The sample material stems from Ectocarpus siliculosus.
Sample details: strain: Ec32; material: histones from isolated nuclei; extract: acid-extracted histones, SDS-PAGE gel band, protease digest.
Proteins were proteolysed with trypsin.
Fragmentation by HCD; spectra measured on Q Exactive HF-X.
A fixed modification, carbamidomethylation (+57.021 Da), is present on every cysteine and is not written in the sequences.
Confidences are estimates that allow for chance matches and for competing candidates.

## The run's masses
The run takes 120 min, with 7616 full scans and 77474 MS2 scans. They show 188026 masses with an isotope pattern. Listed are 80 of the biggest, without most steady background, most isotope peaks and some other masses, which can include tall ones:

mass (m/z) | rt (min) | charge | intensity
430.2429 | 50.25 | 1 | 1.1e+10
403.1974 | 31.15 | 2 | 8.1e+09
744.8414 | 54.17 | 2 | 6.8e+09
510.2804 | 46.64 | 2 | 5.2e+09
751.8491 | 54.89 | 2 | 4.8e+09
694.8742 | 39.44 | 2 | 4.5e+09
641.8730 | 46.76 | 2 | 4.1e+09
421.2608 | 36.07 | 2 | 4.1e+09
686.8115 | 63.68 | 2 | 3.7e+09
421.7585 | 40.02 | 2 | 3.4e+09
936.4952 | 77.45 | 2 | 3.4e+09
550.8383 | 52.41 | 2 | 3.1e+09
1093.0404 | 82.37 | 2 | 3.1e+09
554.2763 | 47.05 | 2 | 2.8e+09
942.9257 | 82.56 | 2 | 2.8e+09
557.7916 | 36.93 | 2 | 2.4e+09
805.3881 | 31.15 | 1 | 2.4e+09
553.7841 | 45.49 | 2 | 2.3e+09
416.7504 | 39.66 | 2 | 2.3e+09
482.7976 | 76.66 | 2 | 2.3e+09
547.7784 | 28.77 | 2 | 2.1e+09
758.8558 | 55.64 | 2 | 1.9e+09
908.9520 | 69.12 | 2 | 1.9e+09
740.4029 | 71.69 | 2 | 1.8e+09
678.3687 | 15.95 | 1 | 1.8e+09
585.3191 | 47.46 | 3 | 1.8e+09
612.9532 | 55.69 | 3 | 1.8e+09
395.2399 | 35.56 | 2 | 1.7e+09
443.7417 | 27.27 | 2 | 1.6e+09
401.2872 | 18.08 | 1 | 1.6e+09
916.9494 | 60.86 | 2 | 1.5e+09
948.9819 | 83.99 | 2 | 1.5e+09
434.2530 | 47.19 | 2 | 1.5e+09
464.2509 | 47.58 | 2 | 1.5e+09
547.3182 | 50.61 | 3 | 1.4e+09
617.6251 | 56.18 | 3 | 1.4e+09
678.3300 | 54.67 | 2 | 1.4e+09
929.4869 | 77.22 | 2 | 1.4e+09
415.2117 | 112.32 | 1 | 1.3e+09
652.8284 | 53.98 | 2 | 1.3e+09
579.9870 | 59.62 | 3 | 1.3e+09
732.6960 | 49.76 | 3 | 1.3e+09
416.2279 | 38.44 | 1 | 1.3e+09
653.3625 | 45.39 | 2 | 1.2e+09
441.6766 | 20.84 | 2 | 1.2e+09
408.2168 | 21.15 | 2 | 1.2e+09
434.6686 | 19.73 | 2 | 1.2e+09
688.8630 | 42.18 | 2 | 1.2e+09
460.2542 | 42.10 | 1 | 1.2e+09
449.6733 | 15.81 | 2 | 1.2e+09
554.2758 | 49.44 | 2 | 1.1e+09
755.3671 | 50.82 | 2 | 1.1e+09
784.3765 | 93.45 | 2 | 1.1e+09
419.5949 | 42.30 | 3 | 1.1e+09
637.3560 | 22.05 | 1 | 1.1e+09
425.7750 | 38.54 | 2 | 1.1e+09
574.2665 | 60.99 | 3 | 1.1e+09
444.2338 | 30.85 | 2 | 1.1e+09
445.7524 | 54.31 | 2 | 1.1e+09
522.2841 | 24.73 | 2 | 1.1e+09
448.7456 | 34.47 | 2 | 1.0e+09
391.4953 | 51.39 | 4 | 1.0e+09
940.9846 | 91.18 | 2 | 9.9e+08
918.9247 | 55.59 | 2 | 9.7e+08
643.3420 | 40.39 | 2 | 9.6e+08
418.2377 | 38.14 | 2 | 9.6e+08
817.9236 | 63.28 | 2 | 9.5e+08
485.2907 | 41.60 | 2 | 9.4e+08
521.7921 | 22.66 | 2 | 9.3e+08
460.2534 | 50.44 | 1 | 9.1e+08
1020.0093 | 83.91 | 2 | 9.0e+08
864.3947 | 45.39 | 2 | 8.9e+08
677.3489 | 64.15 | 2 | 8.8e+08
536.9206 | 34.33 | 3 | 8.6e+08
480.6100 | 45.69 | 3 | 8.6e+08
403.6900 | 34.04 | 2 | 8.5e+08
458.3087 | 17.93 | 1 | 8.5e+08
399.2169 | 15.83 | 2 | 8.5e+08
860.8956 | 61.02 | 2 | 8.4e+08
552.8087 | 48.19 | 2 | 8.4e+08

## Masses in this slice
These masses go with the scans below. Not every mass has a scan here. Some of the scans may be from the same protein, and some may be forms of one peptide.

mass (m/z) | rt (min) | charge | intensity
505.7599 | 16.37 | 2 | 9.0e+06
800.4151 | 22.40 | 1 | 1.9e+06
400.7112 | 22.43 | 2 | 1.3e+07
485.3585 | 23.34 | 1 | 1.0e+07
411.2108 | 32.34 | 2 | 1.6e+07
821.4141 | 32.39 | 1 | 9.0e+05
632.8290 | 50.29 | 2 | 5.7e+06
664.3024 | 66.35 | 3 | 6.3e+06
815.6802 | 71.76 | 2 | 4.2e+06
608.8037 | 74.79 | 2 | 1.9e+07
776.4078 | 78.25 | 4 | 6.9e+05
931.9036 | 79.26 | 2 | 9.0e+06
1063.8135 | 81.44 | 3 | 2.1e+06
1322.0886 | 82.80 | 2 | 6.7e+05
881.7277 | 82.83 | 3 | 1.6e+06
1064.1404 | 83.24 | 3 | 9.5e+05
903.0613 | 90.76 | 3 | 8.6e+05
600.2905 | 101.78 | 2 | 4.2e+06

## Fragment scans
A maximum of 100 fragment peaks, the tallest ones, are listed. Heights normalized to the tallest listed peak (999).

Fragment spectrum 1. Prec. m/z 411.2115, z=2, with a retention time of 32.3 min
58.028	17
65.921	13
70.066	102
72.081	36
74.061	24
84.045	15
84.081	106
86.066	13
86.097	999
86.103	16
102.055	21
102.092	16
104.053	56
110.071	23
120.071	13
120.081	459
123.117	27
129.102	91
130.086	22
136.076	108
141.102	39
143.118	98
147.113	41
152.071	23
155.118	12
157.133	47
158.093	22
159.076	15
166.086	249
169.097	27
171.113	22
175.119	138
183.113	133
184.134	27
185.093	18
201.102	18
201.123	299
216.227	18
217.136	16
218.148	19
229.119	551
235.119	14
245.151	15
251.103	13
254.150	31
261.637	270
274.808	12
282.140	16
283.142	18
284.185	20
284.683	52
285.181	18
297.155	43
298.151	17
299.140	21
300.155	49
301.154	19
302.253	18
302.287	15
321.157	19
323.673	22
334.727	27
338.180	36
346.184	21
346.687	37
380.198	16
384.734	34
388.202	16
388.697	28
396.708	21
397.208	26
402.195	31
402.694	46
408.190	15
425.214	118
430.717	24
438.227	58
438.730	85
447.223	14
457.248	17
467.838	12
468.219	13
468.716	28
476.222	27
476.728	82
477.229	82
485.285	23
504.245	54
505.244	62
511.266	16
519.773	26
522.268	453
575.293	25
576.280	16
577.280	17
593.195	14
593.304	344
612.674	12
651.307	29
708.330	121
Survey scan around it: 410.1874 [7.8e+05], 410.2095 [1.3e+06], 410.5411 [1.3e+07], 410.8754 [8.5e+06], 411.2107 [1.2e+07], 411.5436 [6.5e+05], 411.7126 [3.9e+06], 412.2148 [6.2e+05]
Peak assignments: 175.119: y1; 338.180: y2; 425.214: y3; 522.268: y4; 261.637: y4²⁺; 593.304: y5; 297.155: y5²⁺; 708.330: y6; 229.119: b2; 300.155: b3; 397.208: b4; 158.093: y1-NH3; 321.157: y2-NH3; 408.190: y3-NH3; 505.244: y4-NH3; 575.293: y5-H2O; 576.280: y5-NH3; 201.123: a2; 402.694: precursor-NH3²⁺; 141.102: AP-CO internal; 169.097: AP internal; 185.093: PS internal; 251.103: SY internal; 70.066: immonium P; 86.097: immonium L/I; 136.076: immonium Y
Ranked matches:
* LDAPSYR - 0.99
Source protein: N/a (Esi_0071_0117, D7G662)

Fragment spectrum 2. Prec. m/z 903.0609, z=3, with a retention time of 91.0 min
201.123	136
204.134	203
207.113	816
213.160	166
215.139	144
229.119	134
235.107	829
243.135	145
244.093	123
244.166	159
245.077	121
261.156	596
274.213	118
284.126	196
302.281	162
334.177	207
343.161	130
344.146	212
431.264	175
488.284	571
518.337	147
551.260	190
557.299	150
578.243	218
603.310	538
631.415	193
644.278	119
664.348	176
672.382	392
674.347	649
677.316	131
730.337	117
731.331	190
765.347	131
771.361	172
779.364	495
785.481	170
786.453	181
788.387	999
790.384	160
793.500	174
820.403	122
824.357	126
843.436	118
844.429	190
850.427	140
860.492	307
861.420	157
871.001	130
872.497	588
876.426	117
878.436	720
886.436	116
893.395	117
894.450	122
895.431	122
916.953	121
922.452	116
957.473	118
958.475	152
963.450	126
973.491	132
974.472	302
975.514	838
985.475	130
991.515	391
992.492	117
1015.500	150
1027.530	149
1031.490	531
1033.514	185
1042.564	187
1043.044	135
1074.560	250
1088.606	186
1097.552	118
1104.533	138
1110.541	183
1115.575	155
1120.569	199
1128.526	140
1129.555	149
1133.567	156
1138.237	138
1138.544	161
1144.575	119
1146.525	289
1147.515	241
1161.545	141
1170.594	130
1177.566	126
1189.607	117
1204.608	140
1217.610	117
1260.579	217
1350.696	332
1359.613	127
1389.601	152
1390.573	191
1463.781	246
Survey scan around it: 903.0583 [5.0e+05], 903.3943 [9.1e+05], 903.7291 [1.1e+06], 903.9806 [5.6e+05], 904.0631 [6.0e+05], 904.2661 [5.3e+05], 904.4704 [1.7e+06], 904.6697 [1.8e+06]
Peak assignments: 204.134: y2; 261.156: y3; 431.264: y5; 488.284: y6; 603.310: y7; 674.347: y8; 788.387: y9; 974.472: y10; 1031.490: y11; 1146.525: y12; 1260.579: y13; 1389.601: y14; 235.107: b2; 334.177: b3; 578.243: b5; 677.316: b6; 824.357: b7; 771.361: y9-NH3; 207.113: a2; 244.093: ADG internal; 343.161: DGGL internal; 344.146: VDE internal
Ranked matches:
* AYVDEVM[+15.9949]SFLM[+15.9949]ENDGWNADGGLGGK - 0.99
Source protein: N/a (Esi_0071_0117, D7G662)

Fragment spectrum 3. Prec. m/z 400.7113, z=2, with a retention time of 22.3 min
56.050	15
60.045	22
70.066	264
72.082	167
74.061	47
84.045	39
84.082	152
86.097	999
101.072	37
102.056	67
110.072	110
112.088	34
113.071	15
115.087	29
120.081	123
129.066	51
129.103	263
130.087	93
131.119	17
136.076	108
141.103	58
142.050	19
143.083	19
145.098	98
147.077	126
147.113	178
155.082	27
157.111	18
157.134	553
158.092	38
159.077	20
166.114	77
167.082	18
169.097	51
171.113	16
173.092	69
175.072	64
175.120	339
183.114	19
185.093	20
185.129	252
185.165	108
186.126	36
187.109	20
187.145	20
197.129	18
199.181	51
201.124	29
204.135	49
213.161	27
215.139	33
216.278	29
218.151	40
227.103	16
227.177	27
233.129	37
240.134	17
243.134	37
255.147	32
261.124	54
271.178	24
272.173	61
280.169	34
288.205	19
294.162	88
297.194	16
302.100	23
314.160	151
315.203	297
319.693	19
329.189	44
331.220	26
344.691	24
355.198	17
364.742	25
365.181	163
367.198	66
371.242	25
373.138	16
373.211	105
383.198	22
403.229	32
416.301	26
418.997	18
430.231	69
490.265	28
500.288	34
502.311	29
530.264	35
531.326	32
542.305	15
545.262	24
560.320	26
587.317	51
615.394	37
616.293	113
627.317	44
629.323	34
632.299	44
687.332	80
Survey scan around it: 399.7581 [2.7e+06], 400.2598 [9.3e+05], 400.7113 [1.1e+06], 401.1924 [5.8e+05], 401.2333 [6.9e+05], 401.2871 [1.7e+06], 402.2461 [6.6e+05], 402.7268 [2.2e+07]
Peak assignments: 147.113: y1; 218.151: y2; 315.203: y3; 430.231: y4; 545.262: y5; 616.293: y6; 687.332: y7; 185.129: b2; 129.103: y1-H2O; 130.087: y1-NH3; 201.124: y2-NH3; 297.194: y3-H2O; 157.134: a2; 115.087: AA-CO internal; 141.103: PA-CO internal; 143.083: AA internal; 169.097: PA internal; 302.100: ADD internal; 373.138: AADD internal; 70.066: immonium P; 84.082: immonium K-NH3; 86.097: immonium L/I
Ranked matches:
* LAADDPAK - 0.99
Source protein: N/a (Esi_0071_0117, D7G662)

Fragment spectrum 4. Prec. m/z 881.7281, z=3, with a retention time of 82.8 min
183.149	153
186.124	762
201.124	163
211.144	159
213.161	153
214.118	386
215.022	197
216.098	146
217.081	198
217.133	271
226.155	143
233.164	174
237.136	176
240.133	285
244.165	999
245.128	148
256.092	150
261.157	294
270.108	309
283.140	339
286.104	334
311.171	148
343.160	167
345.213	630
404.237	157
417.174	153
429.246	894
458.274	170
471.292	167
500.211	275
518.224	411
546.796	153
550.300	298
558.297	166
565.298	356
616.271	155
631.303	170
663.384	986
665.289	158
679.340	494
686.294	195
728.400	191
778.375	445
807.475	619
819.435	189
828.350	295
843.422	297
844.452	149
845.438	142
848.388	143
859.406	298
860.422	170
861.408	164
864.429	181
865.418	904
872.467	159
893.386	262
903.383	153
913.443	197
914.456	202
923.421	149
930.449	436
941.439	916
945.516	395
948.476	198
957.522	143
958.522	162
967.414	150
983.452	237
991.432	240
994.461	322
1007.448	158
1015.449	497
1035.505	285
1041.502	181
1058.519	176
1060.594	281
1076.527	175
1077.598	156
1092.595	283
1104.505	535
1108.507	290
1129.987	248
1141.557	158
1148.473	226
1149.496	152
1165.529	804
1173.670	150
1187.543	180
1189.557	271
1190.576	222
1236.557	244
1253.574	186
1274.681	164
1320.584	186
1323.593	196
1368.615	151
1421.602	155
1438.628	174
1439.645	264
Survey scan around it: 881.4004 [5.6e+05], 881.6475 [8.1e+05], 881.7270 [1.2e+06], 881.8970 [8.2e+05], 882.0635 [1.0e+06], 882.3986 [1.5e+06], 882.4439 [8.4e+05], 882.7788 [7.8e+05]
Peak assignments: 244.165: y2; 345.213: y3; 565.298: y5; 679.340: y6; 865.418: y7; 994.461: y8; 1108.507: y9; 1165.529: y10; 1236.557: y11; 1323.593: y12; 1438.628: y13; 211.144: b2; 631.303: b6; 778.375: b7; 941.439: b8; 1104.505: b9; 1320.584: b11; 226.155: y2-H2O; 848.388: y7-NH3; 1421.602: y13-NH3; 923.421: b8-H2O; 1187.543: b10-H2O; 183.149: a2; 913.443: a8; 216.098: SAG internal; 518.224: PFTGD internal; 665.289: PFTGDF internal
Ranked matches:
* IPFTGDFYYTDSAGNEWNGYTPK - 0.99
Source protein: N/a (Esi_0071_0117, D7G662)
Looks chimeric with: NVEGSFPGDFTLGGNPFGSSWDAM[+15.9949]SEETQASKR (4+), giving 214.118: b2; 343.160: b3; 819.435: y7; 903.383: b9; 948.476: y8; 1035.505: y9; 1253.574: y11

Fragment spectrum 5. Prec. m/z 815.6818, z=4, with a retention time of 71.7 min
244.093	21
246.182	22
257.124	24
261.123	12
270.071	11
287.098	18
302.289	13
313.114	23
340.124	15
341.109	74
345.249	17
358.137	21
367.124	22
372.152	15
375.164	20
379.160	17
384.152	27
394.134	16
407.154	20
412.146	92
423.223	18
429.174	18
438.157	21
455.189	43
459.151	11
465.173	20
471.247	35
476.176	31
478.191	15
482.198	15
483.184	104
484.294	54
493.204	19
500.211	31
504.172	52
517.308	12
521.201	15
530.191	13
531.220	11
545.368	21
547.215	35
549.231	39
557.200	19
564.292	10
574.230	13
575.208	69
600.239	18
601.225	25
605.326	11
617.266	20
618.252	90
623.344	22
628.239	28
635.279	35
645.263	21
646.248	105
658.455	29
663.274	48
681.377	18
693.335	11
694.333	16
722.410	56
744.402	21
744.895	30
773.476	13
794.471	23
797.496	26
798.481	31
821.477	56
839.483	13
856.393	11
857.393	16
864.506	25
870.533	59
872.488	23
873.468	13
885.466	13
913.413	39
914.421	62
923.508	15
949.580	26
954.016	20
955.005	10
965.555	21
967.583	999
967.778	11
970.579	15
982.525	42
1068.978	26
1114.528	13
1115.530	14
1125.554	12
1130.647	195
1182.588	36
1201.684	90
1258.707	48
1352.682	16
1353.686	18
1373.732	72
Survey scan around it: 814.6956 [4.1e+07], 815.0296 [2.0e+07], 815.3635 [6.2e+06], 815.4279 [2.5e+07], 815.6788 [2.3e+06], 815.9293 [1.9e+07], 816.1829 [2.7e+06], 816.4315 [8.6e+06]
Peak assignments: 517.308: y5; 864.506: y8; 965.555: y9; 1201.684: y11; 872.488: y16²⁺; 954.016: y17²⁺; 982.525: y18²⁺; 471.247: b3; 681.377: b5; 794.471: b6; 923.508: b7; 1125.554: b9; 1182.588: b10; 1352.682: b12; 1353.686: b12 13C
Ranked matches:
* RWQPLLESDGLGYITAQEHVTPHIGITAR as its M+1 isotope - 0.90
Source protein: N/a (Esi_0071_0117, D7G662)

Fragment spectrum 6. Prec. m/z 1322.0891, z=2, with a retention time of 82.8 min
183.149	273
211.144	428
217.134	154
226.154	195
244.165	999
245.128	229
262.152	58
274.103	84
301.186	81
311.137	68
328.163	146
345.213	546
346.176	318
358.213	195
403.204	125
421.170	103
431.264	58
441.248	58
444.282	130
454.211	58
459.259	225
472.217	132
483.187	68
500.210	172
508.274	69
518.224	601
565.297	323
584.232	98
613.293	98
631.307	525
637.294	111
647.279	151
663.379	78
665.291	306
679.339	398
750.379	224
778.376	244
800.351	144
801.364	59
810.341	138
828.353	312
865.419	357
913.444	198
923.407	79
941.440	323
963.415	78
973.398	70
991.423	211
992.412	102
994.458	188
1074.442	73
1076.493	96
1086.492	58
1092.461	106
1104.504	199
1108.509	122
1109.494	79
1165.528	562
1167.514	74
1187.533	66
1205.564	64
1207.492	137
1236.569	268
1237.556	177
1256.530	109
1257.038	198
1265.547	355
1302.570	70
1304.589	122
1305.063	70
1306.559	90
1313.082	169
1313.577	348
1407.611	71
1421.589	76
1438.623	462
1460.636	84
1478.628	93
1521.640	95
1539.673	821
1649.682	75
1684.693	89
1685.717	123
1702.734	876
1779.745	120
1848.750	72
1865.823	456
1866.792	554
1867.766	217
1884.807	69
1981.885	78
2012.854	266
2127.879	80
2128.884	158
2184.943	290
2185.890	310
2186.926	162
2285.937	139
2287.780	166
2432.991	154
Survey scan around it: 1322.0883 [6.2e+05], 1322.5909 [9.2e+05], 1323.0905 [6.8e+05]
Same neutral mass as scan 4, at another charge and at about the same time. Recurring here: that scan's y5, y6, y7, y8, y9, y10, y11 and y13.
Peak assignments: 244.165: y2; 345.213: y3; 508.274: y4; 565.297: y5; 679.339: y6; 865.419: y7; 994.458: y8; 1108.509: y9; 1165.528: y10; 1236.569: y11; 1438.623: y13; 1539.673: y14; 1702.734: y15; 1865.823: y16; 2012.854: y17; 2127.879: y18; 2184.943: y19; 2285.937: y20; 2432.991: y21; 1265.547: y22²⁺; 211.144: b2; 358.213: b3; 459.259: b4; 631.307: b6; 778.376: b7; 941.440: b8; 1104.504: b9; 1205.564: b10; 1407.611: b12; 1478.628: b13; 1649.682: b15; 226.154: y2-H2O; 1306.559: y12-NH3; 1421.589: y13-NH3; 1521.640: y14-H2O; 1685.717: y15-NH3; 1848.750: y16-NH3; 1256.530: y22-H2O²⁺; 1257.038: y22-NH3²⁺; 441.248: b4-H2O; 613.293: b6-H2O; 1086.492: b9-H2O; 1187.533: b10-H2O; 1302.570: b11-H2O; 1460.636: b13-H2O; 183.149: a2; 431.264: a4; 750.379: a7; 913.444: a8; 1313.082: precursor-H2O²⁺; 1313.577: precursor-NH3²⁺; 217.134: PF-CO internal; 245.128: PF internal; 274.103: TGD internal; 311.137: FY internal; 328.163: PFT-H2O internal; 346.176: PFT internal; 421.170: FTGD internal; 483.187: GDFY internal; 518.224: PFTGD internal; 665.291: PFTGDF internal; 2128.884: y18 13C
Ranked matches:
* IPFTGDFYYTDSAGNEWNGYTPK - 0.99
Source protein: N/a (Esi_0071_0117, D7G662)

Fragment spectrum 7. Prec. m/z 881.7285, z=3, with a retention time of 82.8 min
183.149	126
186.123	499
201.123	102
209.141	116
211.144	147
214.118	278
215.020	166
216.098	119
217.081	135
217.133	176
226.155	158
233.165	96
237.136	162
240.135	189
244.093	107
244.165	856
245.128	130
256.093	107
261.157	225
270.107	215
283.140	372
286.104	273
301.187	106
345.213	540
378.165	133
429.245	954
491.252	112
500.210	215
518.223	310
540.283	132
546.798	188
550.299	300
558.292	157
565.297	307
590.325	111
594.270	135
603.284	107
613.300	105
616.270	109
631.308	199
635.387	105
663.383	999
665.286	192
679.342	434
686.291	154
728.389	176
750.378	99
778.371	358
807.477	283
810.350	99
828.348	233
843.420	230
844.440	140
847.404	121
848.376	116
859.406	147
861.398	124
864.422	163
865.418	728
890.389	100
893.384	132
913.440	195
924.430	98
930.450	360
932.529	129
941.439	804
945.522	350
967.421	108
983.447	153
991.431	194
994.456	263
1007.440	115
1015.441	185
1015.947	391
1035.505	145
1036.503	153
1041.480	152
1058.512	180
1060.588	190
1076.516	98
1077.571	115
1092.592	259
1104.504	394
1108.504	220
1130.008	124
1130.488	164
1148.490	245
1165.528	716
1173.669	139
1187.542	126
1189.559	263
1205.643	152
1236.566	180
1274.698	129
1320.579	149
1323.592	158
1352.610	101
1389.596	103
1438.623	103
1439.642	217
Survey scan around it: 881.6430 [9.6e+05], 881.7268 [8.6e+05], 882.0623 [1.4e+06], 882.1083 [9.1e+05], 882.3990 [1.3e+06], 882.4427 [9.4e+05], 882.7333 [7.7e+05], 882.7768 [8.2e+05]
The same neutral mass as scan 6, at another charge and at about the same time. The peaks in common include that scan's y5, y6, y7, y8, y9, y10, y11 and y13.
Peak assignments: 244.165: y2; 345.213: y3; 565.297: y5; 679.342: y6; 865.418: y7; 994.456: y8; 1108.504: y9; 1165.528: y10; 1236.566: y11; 1323.592: y12; 1438.623: y13; 211.144: b2; 631.308: b6; 778.371: b7; 941.439: b8; 1104.504: b9; 1320.579: b11; 226.155: y2-H2O; 491.252: y4-NH3; 847.404: y7-H2O; 1148.490: y10-NH3; 613.300: b6-H2O; 1187.542: b10-H2O; 1389.596: b12-H2O; 183.149: a2; 750.378: a7; 913.440: a8; 216.098: SAG internal; 518.223: PFTGD internal
Ranked matches:
* IPFTGDFYYTDSAGNEWNGYTPK - 0.99
Source protein: N/a (Esi_0071_0117, D7G662)

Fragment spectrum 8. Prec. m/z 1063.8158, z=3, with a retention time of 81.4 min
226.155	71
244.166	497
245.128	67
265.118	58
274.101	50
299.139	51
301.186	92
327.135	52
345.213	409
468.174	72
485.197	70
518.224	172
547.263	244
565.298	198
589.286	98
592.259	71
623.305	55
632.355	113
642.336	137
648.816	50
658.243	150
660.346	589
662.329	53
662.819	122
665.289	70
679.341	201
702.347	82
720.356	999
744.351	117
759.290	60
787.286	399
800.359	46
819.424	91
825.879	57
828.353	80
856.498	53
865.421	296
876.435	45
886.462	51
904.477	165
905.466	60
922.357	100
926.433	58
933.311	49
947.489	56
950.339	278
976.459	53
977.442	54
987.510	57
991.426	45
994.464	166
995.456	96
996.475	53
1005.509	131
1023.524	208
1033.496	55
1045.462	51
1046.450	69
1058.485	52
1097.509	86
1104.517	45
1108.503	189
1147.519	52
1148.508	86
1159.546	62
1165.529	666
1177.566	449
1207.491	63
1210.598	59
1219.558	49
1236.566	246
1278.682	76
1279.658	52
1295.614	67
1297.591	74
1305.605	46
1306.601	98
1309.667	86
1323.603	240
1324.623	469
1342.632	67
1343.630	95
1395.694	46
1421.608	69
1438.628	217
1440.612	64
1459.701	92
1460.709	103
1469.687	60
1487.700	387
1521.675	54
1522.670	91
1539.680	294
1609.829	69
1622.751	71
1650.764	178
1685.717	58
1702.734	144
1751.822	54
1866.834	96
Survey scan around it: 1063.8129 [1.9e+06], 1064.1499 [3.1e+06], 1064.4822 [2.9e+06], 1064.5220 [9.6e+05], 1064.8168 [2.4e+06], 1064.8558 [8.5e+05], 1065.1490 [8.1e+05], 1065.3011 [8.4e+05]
Against scan 7, the neutral mass is about 546.26 Da heavier. Shared peaks include scan 7's y6, y7, y8, y9, y10, y11, y12 and y13. Moved by the same mass: scan 7's b6 to 1177.566 (b10 here), b7 to 1324.623 (b11 here), b8 to 1487.700 (b12 here), b9 to 1650.764 (b13 here), b11 to 1866.834 (b15 here).
Peak assignments: 244.166: y2; 345.213: y3; 565.298: y5; 679.341: y6; 865.421: y7; 994.464: y8; 1108.503: y9; 1165.529: y10; 1236.566: y11; 1323.603: y12; 1438.628: y13; 1539.680: y14; 1702.734: y15; 547.263: b4; 660.346: b5; 904.477: b7; 1005.509: b8; 1177.566: b10; 589.286: b10²⁺; 1324.623: b11; 662.819: b11²⁺; 1487.700: b12; 744.351: b12²⁺; 1650.764: b13; 825.879: b13²⁺; 1751.822: b14; 1866.834: b15; 977.442: b16²⁺; 226.155: y2-H2O; 976.459: y8-H2O; 1147.519: y10-H2O; 1148.508: y10-NH3; 1421.608: y13-NH3; 1521.675: y14-H2O; 1685.717: y15-NH3; 642.336: b5-H2O; 886.462: b7-H2O; 987.510: b8-H2O; 1159.546: b10-H2O; 1469.687: b12-H2O; 632.355: a5; 1459.701: a12; 245.128: PF internal; 265.118: YT internal; 274.101: TGD internal; 299.139: YY-CO internal; 327.135: YY internal; 518.224: PFTGD internal; 1460.709: a12 13C; 1522.670: y14-H2O 13C
Ranked matches:
* EFNRIPFTGDFYYTDSAGNEWNGYTPK - 0.99
Source protein: N/a (Esi_0071_0117, D7G662)

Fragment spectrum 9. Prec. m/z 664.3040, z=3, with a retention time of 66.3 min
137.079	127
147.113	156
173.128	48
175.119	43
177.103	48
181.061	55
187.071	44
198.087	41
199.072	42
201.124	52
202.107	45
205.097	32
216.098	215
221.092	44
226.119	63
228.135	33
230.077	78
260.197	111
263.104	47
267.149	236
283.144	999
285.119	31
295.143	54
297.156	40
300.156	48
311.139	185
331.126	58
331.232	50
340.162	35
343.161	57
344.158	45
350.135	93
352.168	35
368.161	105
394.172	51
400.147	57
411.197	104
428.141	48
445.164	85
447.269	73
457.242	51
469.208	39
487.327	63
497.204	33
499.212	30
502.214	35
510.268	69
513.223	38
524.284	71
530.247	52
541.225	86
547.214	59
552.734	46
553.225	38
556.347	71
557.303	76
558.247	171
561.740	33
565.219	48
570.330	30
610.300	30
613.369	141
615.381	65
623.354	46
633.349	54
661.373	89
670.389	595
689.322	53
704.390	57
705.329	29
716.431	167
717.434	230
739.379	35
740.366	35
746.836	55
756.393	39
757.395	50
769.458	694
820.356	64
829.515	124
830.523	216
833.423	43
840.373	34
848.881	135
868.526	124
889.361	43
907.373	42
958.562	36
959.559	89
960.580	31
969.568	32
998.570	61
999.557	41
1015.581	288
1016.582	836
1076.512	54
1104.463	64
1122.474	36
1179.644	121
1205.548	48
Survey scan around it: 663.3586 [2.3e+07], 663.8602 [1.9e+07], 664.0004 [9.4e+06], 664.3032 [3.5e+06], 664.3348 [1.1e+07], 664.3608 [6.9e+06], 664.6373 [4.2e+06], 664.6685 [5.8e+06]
Peak assignments: 147.113: y1; 447.269: y4; 633.349: y5; 704.390: y6; 833.423: y7; 1076.512: y9; 1205.548: y10; 689.322: y12²⁺; 746.836: y13²⁺; 820.356: y14²⁺; 848.881: y15²⁺; 295.143: b2; 352.168: b3; 530.247: y9-NH3²⁺; 840.373: y15-NH3²⁺; 267.149: a2
Ranked matches:
* FFGFDTAENEEAWGSRK - 0.90
Source protein: N/a (Esi_0071_0117, D7G662)
Looks chimeric with: SQDNIFDSNTVVGGPQAIK (3+), giving 216.098: b2; 260.197: y2; 331.126: b3; 331.232: y3; 445.164: b4; 556.347: y5; 613.369: y6; 670.389: y7; 769.458: y8; 868.526: y9; 907.373: b8; 969.568: y10; 1122.474: b10

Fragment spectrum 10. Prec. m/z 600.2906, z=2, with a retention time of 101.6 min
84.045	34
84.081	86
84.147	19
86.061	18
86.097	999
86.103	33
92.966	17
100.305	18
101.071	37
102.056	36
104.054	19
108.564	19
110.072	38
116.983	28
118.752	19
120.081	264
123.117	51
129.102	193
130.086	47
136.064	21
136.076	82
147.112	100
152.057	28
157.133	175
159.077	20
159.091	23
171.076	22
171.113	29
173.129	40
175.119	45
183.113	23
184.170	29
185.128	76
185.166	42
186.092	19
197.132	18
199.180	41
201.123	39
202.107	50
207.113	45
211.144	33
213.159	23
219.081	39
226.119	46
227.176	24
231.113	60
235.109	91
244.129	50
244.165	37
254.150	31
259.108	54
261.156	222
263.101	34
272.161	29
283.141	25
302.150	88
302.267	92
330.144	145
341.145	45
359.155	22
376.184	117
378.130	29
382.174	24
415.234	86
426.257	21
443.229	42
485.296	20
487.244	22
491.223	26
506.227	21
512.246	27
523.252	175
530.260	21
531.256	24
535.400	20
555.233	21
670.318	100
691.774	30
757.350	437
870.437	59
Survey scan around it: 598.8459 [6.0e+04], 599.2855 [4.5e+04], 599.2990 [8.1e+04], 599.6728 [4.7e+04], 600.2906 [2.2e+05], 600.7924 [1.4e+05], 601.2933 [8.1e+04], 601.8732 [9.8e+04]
Peak assignments: 147.112: y1; 261.156: y2; 376.184: y3; 523.252: y4; 670.318: y5; 757.350: y6; 870.437: y7; 259.108: b2; 330.144: b3; 443.229: b4; 530.260: b5; 129.102: y1-H2O; 130.086: y1-NH3; 244.129: y2-NH3; 359.155: y3-NH3; 506.227: y4-NH3; 512.246: b5-H2O; 84.045: a1; 231.113: a2; 302.150: a3; 415.234: a4; 157.133: AI-CO internal; 173.129: IS-CO internal; 183.113: IS-H2O internal; 185.128: AI internal; 201.123: IS internal; 207.113: SF-CO internal; 235.109: SF internal; 254.150: AIS-H2O internal; 263.101: FD internal; 272.161: AIS internal; 382.174: SFF internal; 84.081: immonium K-NH3; 86.097: immonium L/I; 101.071: immonium Q; 120.081: immonium F
Ranked matches:
* [-17.0265]-QFAISFFDNK - 0.99
Source protein: N/a (Esi_0071_0117, D7G662)

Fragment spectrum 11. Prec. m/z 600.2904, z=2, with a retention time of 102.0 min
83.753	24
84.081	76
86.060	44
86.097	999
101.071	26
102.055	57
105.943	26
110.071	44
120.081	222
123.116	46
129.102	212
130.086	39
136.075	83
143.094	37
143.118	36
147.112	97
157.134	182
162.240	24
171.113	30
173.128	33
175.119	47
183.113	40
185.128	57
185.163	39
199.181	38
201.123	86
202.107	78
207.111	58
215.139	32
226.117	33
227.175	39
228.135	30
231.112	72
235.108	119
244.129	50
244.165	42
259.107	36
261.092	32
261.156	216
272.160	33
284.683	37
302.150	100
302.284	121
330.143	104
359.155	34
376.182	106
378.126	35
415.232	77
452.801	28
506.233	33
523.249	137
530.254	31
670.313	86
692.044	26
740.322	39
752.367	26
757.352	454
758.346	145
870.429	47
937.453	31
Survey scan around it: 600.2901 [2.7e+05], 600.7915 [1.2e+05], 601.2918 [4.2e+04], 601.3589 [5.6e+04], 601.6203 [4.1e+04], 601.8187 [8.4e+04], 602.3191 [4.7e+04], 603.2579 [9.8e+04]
The same precursor as scan 10 and at about the same time. Shared peaks include scan 10's b5, y1, y2, y3, y4, y5, y6 and y7.
Peak assignments: 147.112: y1; 261.156: y2; 376.182: y3; 523.249: y4; 670.313: y5; 757.352: y6; 870.429: y7; 259.107: b2; 330.143: b3; 530.254: b5; 129.102: y1-H2O; 130.086: y1-NH3; 244.129: y2-NH3; 359.155: y3-NH3; 506.233: y4-NH3; 740.322: y6-NH3; 231.112: a2; 302.150: a3; 157.134: AI-CO internal; 173.128: IS-CO internal; 183.113: IS-H2O internal; 185.128: AI internal; 201.123: IS internal; 207.111: SF-CO internal; 235.108: SF internal; 272.160: AIS internal; 84.081: immonium K-NH3; 86.097: immonium L/I; 101.071: immonium Q; 120.081: immonium F
Ranked matches:
* [-17.0265]-QFAISFFDNK - 0.99
Source protein: N/a (Esi_0071_0117, D7G662)

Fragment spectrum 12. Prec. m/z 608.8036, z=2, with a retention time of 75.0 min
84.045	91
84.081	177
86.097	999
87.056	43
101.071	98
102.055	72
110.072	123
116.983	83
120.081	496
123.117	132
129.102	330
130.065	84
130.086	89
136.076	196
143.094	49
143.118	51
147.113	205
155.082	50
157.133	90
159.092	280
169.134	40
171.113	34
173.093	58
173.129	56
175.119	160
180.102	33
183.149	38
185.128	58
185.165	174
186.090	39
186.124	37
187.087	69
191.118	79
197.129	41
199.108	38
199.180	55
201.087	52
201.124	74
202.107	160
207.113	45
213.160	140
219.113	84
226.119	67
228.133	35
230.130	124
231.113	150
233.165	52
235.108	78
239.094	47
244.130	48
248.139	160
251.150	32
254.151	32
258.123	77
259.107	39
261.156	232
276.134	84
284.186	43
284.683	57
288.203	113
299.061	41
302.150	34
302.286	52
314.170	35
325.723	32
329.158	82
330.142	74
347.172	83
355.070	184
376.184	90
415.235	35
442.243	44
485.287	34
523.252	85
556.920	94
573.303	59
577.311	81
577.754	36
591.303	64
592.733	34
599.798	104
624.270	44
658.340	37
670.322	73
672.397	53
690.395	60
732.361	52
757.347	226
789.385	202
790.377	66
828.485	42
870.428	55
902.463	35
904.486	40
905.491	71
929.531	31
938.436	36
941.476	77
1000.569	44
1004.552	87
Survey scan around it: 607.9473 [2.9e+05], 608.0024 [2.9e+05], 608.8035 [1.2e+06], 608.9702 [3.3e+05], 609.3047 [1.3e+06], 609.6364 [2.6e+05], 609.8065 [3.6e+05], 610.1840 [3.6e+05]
Compared with scan 10, the neutral mass is about 17.03 Da heavier. The peaks in common include that scan's y1, y2, y3, y4, y5, y6 and y7. Shifted by that mass: scan 10's b2 to 276.134, b3 to 347.172.
Peak assignments: 147.113: y1; 261.156: y2; 376.184: y3; 523.252: y4; 670.322: y5; 757.347: y6; 870.428: y7; 941.476: y8; 276.134: b2; 347.172: b3; 129.102: y1-H2O; 130.086: y1-NH3; 244.130: y2-NH3; 258.123: b2-H2O; 259.107: b2-NH3; 329.158: b3-H2O; 330.142: b3-NH3; 442.243: b4-H2O; 938.436: b8-H2O; 101.071: a1; 248.139: a2; 599.798: precursor-H2O²⁺; 84.045: immonium Q-NH3; 84.081: immonium K-NH3; 86.097: immonium L/I; 87.056: immonium N; 120.081: immonium F
Ranked matches:
* QFAISFFDNK - 0.99
Source protein: N/a (Esi_0071_0117, D7G662)

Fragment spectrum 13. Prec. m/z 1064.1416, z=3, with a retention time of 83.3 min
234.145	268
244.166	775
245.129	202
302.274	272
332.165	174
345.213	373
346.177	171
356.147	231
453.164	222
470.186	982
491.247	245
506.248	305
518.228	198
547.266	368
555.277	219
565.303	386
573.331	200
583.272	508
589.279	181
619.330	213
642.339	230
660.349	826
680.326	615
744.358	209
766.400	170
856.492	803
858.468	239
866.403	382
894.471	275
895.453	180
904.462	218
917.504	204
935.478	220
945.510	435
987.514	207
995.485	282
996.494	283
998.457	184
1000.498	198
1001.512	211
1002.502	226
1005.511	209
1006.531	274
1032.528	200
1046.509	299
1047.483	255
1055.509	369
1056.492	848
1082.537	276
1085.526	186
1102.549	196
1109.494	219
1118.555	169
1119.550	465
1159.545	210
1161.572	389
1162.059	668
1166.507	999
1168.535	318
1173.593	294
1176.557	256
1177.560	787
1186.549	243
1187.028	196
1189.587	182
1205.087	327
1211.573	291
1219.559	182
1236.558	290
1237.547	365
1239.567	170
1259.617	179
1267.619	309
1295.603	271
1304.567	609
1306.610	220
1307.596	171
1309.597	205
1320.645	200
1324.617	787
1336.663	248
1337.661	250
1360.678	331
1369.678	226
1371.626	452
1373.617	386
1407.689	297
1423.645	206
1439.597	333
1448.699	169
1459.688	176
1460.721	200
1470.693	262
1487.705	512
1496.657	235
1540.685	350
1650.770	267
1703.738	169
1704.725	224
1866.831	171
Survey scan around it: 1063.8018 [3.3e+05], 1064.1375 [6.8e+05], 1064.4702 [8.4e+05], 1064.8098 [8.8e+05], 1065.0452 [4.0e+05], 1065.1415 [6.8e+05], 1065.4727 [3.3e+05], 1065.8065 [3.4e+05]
Against scan 8, the neutral mass is about 0.98 Da heavier. The peaks in common include scan 8's b11, b12, b12²⁺, b13, b15, y2, y3 and y5. Shifted by that mass: scan 8's y6 to 680.326, y7 to 866.403, y9 to 1109.494, y10 to 1166.507, y11 to 1237.547.
Peak assignments: 244.166: y2; 345.213: y3; 565.303: y5; 680.326: y6; 866.403: y7; 1109.494: y9; 1166.507: y10; 1237.547: y11; 1439.597: y13; 1540.685: y14; 1703.738: y15; 547.266: b4; 660.349: b5; 904.462: b7; 1005.511: b8; 1177.560: b10; 589.279: b10²⁺; 1324.617: b11; 1487.705: b12; 744.358: b12²⁺; 1650.770: b13; 1866.831: b15; 491.247: y4-NH3; 1219.559: y11-H2O; 642.339: b5-H2O; 987.514: b8-H2O; 1159.545: b10-H2O; 1306.610: b11-H2O; 1307.596: b11-NH3; 1470.693: b12-NH3; 1304.567: b22-H2O²⁺; 346.177: PFT internal; 518.228: PFTGD internal
Ranked matches:
* EFNRIPFTGDFYYTDSAGNEWN[+0.9840]GYTPK - 0.99
Source protein: N/a (Esi_0071_0117, D7G662)

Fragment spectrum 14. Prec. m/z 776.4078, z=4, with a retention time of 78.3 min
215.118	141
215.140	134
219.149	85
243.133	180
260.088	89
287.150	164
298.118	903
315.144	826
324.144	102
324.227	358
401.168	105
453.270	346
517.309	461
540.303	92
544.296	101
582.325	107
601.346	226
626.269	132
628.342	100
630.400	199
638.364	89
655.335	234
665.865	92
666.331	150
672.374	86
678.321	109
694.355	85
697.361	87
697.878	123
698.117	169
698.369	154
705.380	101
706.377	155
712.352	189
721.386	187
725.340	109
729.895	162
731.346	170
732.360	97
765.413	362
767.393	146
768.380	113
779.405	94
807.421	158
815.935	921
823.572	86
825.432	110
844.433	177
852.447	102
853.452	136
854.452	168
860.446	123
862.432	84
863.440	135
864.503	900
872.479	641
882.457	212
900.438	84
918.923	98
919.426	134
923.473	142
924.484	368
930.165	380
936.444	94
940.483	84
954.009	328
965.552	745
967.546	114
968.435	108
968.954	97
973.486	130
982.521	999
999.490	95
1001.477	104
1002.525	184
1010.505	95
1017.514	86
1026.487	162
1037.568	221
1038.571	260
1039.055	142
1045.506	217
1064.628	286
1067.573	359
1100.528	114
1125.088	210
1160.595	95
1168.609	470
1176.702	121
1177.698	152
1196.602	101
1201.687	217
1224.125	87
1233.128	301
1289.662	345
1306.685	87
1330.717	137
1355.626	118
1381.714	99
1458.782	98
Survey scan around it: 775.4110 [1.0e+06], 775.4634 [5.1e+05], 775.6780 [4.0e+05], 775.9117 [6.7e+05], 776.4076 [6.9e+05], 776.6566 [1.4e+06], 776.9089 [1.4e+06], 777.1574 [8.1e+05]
Peak assignments: 517.309: y5; 630.400: y6; 864.503: y8; 965.552: y9; 1064.628: y10; 1201.687: y11; 601.346: y11²⁺; 1330.717: y12; 665.865: y12²⁺; 1458.782: y13; 729.895: y13²⁺; 765.413: y14²⁺; 815.935: y15²⁺; 544.296: y15³⁺; 872.479: y16²⁺; 954.009: y17²⁺; 982.521: y18²⁺; 1039.055: y19²⁺; 1067.573: y20²⁺; 1125.088: y21²⁺; 1168.609: y22²⁺; 779.405: y22³⁺; 1233.128: y23²⁺; 1289.662: y24²⁺; 930.165: y26³⁺; 315.144: b2; 638.364: b5; 854.452: b7; 1026.487: b9; 1196.602: b11; 721.386: y13-NH3²⁺; 807.421: y15-NH3²⁺; 1224.125: y23-H2O²⁺; 298.118: b2-NH3; 287.150: a2; 215.140: IT internal; 243.133: LE internal; 260.088: SDG internal; 324.227: PLL internal; 453.270: PLLE internal; 540.303: PLLES internal
Ranked matches:
* WQPLLESDGLGYITAQEHVTPHIGITAR - 0.99
Source protein: N/a (Esi_0071_0117, D7G662)
Looks chimeric with: AVDDILAFSAGETIK (2+), giving 401.168: b4; 698.369: b7; 705.380: y7; 852.447: y8

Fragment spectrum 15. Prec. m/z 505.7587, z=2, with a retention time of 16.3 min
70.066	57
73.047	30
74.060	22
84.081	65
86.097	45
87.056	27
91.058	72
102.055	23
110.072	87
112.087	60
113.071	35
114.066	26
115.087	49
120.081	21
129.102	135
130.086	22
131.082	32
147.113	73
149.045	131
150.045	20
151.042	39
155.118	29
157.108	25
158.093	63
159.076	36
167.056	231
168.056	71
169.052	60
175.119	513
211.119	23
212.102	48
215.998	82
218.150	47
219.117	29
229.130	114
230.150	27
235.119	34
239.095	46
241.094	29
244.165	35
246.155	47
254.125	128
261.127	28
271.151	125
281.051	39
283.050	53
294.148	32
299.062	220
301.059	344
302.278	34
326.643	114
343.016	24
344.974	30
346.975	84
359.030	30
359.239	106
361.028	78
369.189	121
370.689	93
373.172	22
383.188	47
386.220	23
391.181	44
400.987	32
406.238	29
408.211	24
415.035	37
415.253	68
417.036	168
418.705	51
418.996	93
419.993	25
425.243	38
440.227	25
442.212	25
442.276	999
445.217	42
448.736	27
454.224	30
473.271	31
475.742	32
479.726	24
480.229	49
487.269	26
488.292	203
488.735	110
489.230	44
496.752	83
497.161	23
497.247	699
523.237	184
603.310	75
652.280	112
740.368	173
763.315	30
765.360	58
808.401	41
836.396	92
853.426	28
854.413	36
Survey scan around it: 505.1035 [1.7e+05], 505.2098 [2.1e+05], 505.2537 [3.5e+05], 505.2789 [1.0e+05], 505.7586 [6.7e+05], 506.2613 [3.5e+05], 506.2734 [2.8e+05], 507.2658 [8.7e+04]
Peak assignments: 175.119: y1; 246.155: y2; 359.239: y3; 603.310: y5; 740.368: y6; 370.689: y6²⁺; 448.736: y7²⁺; 271.151: b2; 408.211: b3; 523.237: b4; 652.280: b5; 326.643: b5²⁺; 765.360: b6; 383.188: b6²⁺; 836.396: b7; 418.705: b7²⁺; 157.108: y1-H2O; 158.093: y1-NH3; 229.130: y2-NH3; 440.227: y7-NH3²⁺; 254.125: b2-NH3; 391.181: b3-NH3; 87.056: a1; 808.401: a7; 496.752: precursor-H2O²⁺; 497.247: precursor-NH3²⁺; 86.097: immonium L/I; 102.055: immonium E; 110.072: immonium H; 112.087: immonium R-NH3
Ranked matches:
* NRHDEIAR - 0.99
Source protein: N/a (Esi_0071_0117, D7G662)

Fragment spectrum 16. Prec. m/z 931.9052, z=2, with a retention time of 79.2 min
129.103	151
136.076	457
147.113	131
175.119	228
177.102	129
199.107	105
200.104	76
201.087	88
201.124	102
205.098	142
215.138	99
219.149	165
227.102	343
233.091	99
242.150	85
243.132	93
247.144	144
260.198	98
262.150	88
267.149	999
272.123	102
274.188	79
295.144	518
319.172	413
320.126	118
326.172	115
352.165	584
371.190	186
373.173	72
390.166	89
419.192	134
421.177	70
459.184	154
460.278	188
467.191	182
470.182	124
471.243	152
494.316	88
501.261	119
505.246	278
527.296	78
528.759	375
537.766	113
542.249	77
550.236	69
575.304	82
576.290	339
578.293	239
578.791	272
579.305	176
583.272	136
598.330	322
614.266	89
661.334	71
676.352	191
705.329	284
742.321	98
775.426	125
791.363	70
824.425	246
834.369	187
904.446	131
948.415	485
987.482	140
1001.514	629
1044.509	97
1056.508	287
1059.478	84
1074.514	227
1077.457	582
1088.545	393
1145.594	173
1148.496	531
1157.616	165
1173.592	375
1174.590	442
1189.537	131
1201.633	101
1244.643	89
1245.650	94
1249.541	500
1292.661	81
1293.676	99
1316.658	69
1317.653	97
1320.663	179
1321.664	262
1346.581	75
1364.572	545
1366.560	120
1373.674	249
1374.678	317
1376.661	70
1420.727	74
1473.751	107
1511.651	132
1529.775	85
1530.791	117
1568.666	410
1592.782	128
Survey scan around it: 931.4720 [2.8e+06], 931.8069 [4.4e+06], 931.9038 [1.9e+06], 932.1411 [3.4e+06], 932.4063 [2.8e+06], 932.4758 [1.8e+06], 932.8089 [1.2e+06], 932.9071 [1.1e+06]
Relative to scan 9, this peptide measures about 128.09 Da lighter. The peaks in common include scan 9's b2 and b3. Shifted by that mass: that scan's y4 to 319.172 (y3 here), y5 to 505.246 (y4 here), y6 to 576.290 (y5 here), y7 to 705.329 (y6 here), y9 to 948.415 (y8 here).
Peak assignments: 175.119: y1; 262.150: y2; 319.172: y3; 505.246: y4; 576.290: y5; 705.329: y6; 834.369: y7; 948.415: y8; 1077.457: y9; 1148.496: y10; 1249.541: y11; 1364.572: y12; 1511.651: y13; 1568.666: y14; 295.144: b2; 352.165: b3; 614.266: b5; 267.149: a2; 320.126: GFD internal; 467.191: FGFD internal
Ranked matches:
* FFGFDTAENEEAWGSR - 0.99
Source protein: N/a (Esi_0071_0117, D7G662)

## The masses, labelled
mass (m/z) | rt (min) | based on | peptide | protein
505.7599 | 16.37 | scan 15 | NRHDEIAR | N/a (D7G662)
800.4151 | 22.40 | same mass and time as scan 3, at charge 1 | LAADDPAK | N/a (D7G662)
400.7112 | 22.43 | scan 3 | LAADDPAK | N/a (D7G662)
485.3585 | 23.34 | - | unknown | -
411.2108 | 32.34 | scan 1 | LDAPSYR | N/a (D7G662)
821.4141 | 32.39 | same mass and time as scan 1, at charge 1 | LDAPSYR | N/a (D7G662)
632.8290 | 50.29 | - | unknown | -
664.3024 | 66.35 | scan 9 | FFGFDTAENEEAWGSRK | N/a (D7G662)
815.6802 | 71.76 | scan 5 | RWQPLLESDGLGYITAQEHVTPHIGITAR as its M+1 isotope | N/a (D7G662)
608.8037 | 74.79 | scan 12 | QFAISFFDNK | N/a (D7G662)
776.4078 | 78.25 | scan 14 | WQPLLESDGLGYITAQEHVTPHIGITAR | N/a (D7G662)
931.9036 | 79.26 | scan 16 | FFGFDTAENEEAWGSR | N/a (D7G662)
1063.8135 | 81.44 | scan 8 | EFNRIPFTGDFYYTDSAGNEWNGYTPK | N/a (D7G662)
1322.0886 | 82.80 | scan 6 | IPFTGDFYYTDSAGNEWNGYTPK | N/a (D7G662)
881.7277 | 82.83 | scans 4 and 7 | IPFTGDFYYTDSAGNEWNGYTPK | N/a (D7G662)
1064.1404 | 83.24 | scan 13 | EFNRIPFTGDFYYTDSAGNEWN[+0.9840]GYTPK | N/a (D7G662)
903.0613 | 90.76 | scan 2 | AYVDEVM[+15.9949]SFLM[+15.9949]ENDGWNADGGLGGK | N/a (D7G662)
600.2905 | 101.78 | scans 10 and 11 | [-17.0265]-QFAISFFDNK | N/a (D7G662)

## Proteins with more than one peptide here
- Scans 1, 2, 3, 4, 5, 6, 7, 8, 9, 10, 11, 12, 13, 14, 15 and 16: 11 peptides of N/a (Esi_0071_0117, D7G662). These scans cover residues 110-161, 172-232 and 240-257 of its 463 residues.